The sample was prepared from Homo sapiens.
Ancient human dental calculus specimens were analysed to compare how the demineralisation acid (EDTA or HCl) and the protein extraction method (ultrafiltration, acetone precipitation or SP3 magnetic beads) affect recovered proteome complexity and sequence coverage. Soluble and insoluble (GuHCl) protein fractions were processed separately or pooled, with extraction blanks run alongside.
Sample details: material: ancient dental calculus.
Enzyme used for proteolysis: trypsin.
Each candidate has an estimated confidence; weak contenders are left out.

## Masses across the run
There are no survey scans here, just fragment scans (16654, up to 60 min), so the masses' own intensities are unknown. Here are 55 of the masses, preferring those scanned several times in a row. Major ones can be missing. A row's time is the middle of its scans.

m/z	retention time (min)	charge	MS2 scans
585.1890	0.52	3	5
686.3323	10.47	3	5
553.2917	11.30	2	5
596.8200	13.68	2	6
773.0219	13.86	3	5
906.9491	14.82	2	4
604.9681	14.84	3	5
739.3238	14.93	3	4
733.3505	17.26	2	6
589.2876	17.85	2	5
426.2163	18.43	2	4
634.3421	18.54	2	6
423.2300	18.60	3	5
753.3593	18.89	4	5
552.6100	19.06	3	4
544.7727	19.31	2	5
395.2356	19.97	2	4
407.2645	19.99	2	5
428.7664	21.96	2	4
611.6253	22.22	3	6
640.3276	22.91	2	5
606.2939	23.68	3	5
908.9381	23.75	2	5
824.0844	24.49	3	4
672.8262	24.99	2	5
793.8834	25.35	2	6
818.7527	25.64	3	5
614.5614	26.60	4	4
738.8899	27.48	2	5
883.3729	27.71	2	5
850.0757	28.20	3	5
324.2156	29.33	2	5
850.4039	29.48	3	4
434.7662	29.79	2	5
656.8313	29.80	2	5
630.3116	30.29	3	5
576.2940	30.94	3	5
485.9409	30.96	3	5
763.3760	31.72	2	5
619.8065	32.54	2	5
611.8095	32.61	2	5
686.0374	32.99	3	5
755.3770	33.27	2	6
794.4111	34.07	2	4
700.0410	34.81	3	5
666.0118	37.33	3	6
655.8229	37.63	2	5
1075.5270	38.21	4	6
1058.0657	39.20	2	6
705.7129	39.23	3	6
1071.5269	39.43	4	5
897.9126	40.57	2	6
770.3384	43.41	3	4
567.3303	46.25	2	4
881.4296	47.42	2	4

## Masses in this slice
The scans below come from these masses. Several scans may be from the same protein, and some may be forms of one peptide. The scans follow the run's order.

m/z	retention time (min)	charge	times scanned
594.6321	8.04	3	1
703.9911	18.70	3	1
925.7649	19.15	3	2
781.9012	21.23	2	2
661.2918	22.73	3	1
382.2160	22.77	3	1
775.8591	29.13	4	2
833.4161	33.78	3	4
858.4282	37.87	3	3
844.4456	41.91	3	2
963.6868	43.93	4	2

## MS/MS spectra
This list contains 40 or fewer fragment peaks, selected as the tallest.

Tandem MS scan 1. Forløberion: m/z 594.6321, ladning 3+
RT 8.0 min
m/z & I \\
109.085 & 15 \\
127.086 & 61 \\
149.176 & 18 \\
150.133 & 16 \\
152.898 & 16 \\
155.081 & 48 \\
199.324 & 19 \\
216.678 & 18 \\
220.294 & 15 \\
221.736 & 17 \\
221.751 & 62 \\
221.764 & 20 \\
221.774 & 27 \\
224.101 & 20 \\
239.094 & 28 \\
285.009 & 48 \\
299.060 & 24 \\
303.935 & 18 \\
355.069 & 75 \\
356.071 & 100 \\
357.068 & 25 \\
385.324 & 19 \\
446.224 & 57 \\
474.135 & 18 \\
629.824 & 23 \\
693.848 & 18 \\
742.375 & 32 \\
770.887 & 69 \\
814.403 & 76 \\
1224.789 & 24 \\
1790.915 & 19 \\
Peptide call: GPSGPQGIRGDKGEP[+15.9949]GEK - 0.35 or anything else - 0.65
Labelled peaks: 127.086 a2; 155.081 b2; 224.101 b3-18; 446.224 y4; 629.824 y12^2; 693.848 y13^2; 742.375 y14^2; 770.887 y15^2; 814.403 y16^2

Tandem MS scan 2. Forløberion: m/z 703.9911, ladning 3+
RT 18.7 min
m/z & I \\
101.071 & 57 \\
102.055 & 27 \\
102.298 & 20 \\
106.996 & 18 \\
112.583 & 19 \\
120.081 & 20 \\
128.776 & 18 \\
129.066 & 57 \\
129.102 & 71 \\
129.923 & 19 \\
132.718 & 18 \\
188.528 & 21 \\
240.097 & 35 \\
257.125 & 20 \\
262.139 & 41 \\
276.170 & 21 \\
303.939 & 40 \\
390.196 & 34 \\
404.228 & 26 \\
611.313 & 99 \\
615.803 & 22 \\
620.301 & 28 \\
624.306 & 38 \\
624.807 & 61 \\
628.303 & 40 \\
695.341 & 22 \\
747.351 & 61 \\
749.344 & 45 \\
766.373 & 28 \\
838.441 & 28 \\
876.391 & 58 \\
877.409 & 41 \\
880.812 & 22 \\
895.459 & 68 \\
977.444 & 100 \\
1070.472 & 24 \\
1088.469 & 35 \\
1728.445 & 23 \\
Peptide call: KFQSEEQQQTEDELQDK - 0.99
Labelled peaks: 101.071 imm. Q; 102.055 imm. E; 120.081 imm. F; 129.102 y1-18; 262.139 y2; 276.170 b2; 390.196 y3; 404.228 b3; 620.301 b5; 747.351 y6; 749.344 b6; 876.391 y7; 877.409 b7; 977.444 y8; 1088.469 y9-17

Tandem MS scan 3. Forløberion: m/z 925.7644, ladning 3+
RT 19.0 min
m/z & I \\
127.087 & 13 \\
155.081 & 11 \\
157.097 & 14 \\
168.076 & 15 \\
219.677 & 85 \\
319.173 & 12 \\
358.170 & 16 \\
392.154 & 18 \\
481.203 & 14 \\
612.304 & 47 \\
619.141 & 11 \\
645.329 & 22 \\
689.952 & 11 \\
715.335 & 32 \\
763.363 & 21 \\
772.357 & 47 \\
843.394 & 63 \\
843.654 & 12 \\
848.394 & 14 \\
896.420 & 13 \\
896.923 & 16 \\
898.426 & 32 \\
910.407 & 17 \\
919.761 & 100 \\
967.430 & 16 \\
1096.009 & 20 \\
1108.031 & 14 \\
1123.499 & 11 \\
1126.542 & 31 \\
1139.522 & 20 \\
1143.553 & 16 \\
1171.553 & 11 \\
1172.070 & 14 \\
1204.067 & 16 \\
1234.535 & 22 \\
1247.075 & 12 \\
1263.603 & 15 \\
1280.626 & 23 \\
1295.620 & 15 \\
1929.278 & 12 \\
Peptide call: QGPSGASGERGPP[+15.9949]GPM[+15.9949]GPP[+15.9949]GLAGPP[+15.9949]GESGR - 0.15 or QGPSGASGERGPP[+15.9949]GP[+15.9949]MGPP[+15.9949]GLAGPP[+15.9949]GESGR - 0.10 or QGPSGASGERGP[+15.9949]P[+15.9949]GPMGPP[+15.9949]GLAGPP[+15.9949]GESGR - 0.05 or anything else - 0.70
Labelled peaks (best match): 127.087 GP-28 internal; 155.081 GP internal; 168.076 b2-18; 319.173 y3; 358.170 y7^2; 481.203 b6-17; 612.304 y13^2; 715.335 y7; 772.357 y8; 843.394 y9; 896.420 y19^2; 896.923 y19^2 13C; 910.407 b20^2; 919.761 precursor-18^3; 967.430 b11-17; 1096.009 y23^2; 1126.542 y12; 1139.522 y24^2; 1234.535 b14-17; 1247.075 y27^2; 1263.603 y14-17; 1280.626 y14; 1295.620 y28^2

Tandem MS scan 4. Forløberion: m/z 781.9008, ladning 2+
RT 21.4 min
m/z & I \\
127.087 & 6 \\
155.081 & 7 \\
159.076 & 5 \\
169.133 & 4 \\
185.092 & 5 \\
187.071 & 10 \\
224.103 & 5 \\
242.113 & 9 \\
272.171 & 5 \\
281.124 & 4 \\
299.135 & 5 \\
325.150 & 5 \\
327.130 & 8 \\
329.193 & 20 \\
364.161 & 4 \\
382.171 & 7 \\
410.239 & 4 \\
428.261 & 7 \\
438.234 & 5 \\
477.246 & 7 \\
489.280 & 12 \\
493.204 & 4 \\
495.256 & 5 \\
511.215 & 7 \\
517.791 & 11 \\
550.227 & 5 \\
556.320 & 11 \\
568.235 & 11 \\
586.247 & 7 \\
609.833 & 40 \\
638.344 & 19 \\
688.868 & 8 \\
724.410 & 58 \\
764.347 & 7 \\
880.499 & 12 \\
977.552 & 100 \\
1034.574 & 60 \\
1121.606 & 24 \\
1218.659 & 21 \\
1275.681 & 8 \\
Peptide call: GETGPSGPVGPAGAVGPR - 0.99
Labelled peaks: 127.087 GP-28 internal; 155.081 GP internal; 159.076 a2; 185.092 PS internal; 187.071 b2; 224.103 GPS-18 internal; 242.113 GPS internal; 272.171 y2; 299.135 GPSG internal; 327.130 b4-18; 329.193 y3; 428.261 y4; 438.234 PSGPV internal; 489.280 y11^2; 495.256 PSGPVG internal; 511.215 b6-18; 517.791 y12^2; 556.320 y6; 568.235 b7-18; 586.247 b7; 609.833 y14^2; 638.344 y15^2; 688.868 y16^2; 724.410 y8; 880.499 y10; 977.552 y11; 1034.574 y12; 1121.606 y13; 1218.659 y14; 1275.681 y15

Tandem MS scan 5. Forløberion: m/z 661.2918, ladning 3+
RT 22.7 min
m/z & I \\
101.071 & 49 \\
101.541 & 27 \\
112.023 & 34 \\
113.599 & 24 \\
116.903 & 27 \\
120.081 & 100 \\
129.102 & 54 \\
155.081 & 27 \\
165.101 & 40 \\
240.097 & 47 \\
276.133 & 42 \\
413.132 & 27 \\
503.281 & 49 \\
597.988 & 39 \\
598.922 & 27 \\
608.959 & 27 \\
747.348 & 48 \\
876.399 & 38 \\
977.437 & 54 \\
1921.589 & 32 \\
Relative to scan 2, the neutral mass is about 128.10 Da lighter. The peaks in common include that scan's y6, y7 and y8. Shifted by that mass: scan 2's b3 to 276.133 (b2 here).
Peptide call: FQSEEQQQTEDELQDK - 0.90
Labelled peaks: 101.071 imm. Q; 120.081 imm. F; 129.102 y1-18; 276.133 b2; 503.281 y4; 747.348 y6; 876.399 y7; 977.437 y8

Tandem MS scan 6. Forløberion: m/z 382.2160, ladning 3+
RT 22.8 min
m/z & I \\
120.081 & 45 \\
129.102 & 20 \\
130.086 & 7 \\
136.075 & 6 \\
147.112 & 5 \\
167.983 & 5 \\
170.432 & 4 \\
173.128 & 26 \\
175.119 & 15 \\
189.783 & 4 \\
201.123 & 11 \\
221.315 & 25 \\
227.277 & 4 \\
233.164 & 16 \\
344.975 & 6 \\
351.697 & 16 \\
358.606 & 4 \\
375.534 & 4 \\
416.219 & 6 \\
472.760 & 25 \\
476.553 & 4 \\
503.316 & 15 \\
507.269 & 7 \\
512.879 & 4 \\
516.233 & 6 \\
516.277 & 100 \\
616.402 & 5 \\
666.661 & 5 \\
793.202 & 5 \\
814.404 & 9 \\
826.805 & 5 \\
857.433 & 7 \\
Peptide call: LSELEQ[+0.9840]LRR - 0.65 or VTELERELR - 0.25 or LSINKPTSER - 0.05
Labelled peaks (best match): 173.128 a2; 175.119 y1; 201.123 b2; 351.697 y5^2; 472.760 y7^2; 507.269 y8-18^2; 516.277 y8^2

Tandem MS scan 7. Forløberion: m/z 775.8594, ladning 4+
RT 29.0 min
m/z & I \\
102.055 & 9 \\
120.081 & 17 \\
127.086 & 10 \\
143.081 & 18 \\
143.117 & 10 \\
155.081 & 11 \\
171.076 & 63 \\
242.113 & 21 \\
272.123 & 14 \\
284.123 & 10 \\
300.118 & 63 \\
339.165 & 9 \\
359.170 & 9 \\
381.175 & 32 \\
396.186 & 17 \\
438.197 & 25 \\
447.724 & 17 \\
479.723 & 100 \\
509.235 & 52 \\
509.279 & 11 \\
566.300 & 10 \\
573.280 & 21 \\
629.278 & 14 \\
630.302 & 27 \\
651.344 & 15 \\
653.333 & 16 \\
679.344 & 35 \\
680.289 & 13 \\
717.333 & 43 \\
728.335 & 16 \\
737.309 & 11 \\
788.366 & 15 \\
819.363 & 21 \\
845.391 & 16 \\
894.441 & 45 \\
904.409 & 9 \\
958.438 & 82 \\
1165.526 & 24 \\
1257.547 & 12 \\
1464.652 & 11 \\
Peptide call: GLP[+15.9949]GPP[+15.9949]GAP[+15.9949]GPQGFQGPPGEP[+15.9949]GEP[+15.9949]GASGPM[+15.9949]GPR - 0.35 or anything else - 0.65
Labelled peaks: 102.055 imm. E; 120.081 imm. F; 127.086 GP-28 internal; 143.081 P[+15.9949]G-28 internal; 143.117 a2; 155.081 GP internal; 171.076 P[+15.9949]G internal; 242.113 P[+15.9949]GA internal; 284.123 PGE internal; 300.118 GEP[+15.9949] internal; 339.165 PP[+15.9949]GA internal; 359.170 y7^2; 381.175 P[+15.9949]GPP[+15.9949] internal; 396.186 P[+15.9949]GPQ internal; 438.197 P[+15.9949]GPP[+15.9949]G internal; 447.724 y10-64^2; 479.723 y10^2; 509.235 P[+15.9949]GPP[+15.9949]GA internal; 509.279 y5-64; 566.300 y6-64; 573.280 y5; 629.278 y13^2; 630.302 y6; 651.344 a8; 653.333 y7-64; 679.344 b8; 717.333 y7; 788.366 y8; 819.363 y17^2; 845.391 y9; 894.441 y10-64; 958.438 y10; 1257.547 y13

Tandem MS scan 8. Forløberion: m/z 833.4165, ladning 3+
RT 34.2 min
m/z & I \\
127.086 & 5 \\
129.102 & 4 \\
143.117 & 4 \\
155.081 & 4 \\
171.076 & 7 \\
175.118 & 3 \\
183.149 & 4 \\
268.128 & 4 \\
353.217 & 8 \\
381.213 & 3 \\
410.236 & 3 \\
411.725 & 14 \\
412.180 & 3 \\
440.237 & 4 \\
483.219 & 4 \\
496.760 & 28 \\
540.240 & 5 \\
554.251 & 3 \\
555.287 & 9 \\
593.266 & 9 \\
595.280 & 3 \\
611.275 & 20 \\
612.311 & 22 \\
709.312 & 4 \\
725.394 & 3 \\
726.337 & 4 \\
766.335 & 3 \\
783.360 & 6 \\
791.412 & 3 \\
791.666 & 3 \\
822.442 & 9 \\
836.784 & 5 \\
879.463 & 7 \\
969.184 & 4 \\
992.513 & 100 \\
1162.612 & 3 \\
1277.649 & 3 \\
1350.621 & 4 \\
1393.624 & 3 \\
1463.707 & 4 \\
Peptide call: unassigned

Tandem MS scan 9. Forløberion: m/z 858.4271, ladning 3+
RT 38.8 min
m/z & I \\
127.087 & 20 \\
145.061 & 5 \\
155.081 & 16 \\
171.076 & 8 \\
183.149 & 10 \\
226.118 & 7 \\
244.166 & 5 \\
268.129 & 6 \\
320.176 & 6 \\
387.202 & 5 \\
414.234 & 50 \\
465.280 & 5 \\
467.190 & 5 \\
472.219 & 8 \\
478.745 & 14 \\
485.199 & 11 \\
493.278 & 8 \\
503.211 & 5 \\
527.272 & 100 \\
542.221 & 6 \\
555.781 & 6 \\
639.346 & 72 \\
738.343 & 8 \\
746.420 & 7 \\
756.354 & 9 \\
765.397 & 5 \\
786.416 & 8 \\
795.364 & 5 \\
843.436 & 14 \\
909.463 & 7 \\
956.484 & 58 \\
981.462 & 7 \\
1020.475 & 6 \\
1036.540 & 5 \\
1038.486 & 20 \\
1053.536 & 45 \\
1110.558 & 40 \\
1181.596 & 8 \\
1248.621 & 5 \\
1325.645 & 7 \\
Peptide call: MKMPTFSTPGAKGEGPDVHM[+15.9949]TLPK - 0.60 or anything else - 0.40
Labelled peaks: 127.087 PG-28 internal; 155.081 PG internal; 226.118 PGA internal; 244.166 y2; 478.745 y8^2; 527.272 y9^2; 555.781 y10^2; 956.484 y8; 1053.536 y9; 1110.558 y10

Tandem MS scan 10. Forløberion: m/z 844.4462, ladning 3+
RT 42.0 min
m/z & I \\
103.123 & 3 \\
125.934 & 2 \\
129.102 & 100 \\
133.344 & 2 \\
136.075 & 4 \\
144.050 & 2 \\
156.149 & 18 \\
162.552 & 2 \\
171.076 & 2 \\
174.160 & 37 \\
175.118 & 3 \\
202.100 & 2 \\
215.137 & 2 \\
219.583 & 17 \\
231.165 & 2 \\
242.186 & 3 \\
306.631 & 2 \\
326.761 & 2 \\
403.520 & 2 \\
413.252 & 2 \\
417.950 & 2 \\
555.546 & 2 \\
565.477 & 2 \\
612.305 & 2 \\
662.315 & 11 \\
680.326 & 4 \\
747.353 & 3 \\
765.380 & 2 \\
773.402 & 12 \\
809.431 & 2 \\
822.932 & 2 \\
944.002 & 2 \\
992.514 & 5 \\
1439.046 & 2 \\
Peptide call: unidentified

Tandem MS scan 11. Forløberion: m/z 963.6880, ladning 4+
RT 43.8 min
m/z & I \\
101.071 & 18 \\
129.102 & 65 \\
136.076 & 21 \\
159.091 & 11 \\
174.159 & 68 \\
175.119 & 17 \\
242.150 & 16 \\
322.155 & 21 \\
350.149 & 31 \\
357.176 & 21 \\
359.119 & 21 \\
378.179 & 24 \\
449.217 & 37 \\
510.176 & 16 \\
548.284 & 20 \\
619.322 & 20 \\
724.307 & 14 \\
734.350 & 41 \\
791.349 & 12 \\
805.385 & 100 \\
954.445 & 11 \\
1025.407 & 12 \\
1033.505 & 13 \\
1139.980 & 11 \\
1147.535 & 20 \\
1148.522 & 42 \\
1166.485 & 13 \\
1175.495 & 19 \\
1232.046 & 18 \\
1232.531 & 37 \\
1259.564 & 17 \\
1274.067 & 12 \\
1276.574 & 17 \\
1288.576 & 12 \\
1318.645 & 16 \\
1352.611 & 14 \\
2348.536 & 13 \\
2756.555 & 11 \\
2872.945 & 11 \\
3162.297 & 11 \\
Peptide call: YWC[+57.0215]NDGKTPGAVNAC[+57.0215]HLSC[+57.0215]SALLQDN[+0.9840]IADAVAC[+57.0215]AK - 0.85 or anything else - 0.15
Labelled peaks: 101.071 imm. Q; 129.102 y1-18; 136.076 imm. Y; 159.091 imm. W; 242.150 LQ internal; 322.155 a2; 350.149 b2; 357.176 LQD internal; 359.119 QDN[+0.9840] internal; 378.179 y3; 449.217 y4; 510.176 b3; 548.284 y5; 619.322 y6; 734.350 y7; 805.385 y8; 954.445 y18^2; 1025.407 b8; 1033.505 y10; 1139.980 b20^2; 1148.522 y11; 1166.485 b21-18^2; 1175.495 b21^2; 1232.046 b22^2; 1259.564 y12-17; 1276.574 y12; 1288.576 b23^2; 1352.611 b24^2

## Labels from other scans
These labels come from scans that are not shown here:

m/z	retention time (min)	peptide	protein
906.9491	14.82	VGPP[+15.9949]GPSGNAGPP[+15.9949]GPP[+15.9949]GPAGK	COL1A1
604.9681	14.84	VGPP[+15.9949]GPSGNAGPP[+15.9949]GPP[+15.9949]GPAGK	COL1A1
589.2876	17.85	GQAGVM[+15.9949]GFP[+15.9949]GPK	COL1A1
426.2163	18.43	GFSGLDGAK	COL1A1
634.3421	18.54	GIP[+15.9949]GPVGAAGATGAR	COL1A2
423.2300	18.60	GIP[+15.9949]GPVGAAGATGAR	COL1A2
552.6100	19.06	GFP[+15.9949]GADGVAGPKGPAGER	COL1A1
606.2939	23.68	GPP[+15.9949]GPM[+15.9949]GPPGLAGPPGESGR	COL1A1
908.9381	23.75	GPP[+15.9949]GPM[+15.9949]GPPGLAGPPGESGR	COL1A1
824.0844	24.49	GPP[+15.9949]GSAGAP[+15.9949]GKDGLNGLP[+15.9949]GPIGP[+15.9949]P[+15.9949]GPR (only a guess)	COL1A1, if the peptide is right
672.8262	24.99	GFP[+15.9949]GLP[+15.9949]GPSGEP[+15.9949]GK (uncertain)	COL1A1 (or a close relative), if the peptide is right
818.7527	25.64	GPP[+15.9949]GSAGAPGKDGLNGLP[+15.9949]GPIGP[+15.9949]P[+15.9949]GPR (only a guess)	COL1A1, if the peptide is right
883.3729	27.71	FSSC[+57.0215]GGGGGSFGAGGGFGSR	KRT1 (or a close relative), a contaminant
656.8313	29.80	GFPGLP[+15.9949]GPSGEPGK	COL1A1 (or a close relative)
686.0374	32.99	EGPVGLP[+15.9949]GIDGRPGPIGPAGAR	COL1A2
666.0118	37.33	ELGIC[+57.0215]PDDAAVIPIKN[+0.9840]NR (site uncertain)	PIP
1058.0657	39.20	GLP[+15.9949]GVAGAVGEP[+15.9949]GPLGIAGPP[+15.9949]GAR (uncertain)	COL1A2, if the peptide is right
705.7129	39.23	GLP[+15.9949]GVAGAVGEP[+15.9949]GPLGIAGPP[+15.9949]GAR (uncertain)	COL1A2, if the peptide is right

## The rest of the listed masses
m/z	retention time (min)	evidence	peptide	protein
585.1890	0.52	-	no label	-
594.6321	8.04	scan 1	GPSGPQGIRGDKGEP[+15.9949]GEK (only a guess)	COL1A2, if the peptide is right
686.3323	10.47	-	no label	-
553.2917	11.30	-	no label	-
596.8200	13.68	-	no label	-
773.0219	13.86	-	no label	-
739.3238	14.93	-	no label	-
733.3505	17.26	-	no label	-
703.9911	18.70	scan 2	KFQSEEQQQTEDELQDK	CSN2 of Bos taurus, a contaminant
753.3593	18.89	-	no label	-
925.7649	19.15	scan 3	QGPSGASGERGPP[+15.9949]GPM[+15.9949]GPP[+15.9949]GLAGPP[+15.9949]GESGR (only a guess)	COL1A1, if the peptide is right
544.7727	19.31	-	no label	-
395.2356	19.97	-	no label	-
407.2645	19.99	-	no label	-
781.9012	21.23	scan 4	GETGPSGPVGPAGAVGPR	COL1A2
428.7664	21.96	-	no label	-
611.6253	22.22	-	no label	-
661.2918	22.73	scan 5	FQSEEQQQTEDELQDK	CSN2 of Bos taurus, a contaminant
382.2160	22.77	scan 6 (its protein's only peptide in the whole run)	LSELEQ[+0.9840]LRR (uncertain)	RUNX1, if the peptide is right (rests on one peptide)
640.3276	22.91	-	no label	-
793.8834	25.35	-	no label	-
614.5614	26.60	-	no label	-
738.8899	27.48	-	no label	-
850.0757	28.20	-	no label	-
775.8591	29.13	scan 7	GLP[+15.9949]GPP[+15.9949]GAP[+15.9949]GPQGFQGPPGEP[+15.9949]GEP[+15.9949]GASGPM[+15.9949]GPR (only a guess)	COL1A1, if the peptide is right
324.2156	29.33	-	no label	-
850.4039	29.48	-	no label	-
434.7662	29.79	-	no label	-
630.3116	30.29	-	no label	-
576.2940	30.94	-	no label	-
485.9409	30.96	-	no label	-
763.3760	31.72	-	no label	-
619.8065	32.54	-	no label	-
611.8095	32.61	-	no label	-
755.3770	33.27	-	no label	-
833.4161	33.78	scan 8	no label	-
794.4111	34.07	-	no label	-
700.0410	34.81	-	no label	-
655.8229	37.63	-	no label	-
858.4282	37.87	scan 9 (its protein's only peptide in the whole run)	MKMPTFSTPGAKGEGPDVHM[+15.9949]TLPK (uncertain)	AHNAK, if the peptide is right (rests on one peptide)
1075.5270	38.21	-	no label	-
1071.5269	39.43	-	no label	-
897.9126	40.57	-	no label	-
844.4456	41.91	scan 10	no label	-
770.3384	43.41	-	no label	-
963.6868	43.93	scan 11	YWC[+57.0215]NDGKTPGAVNAC[+57.0215]HLSC[+57.0215]SALLQDN[+0.9840]IADAVAC[+57.0215]AK	LYZ
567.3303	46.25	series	probably a PEG-type polymer or detergent, in a series with steps of C2H4O	-
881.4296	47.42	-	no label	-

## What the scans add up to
- Scans 2 and 5: 2 peptides of Beta-casein (CSN2, P02666, Bos taurus), a common contaminant. These scans cover residues 47-63 of its 224 residues.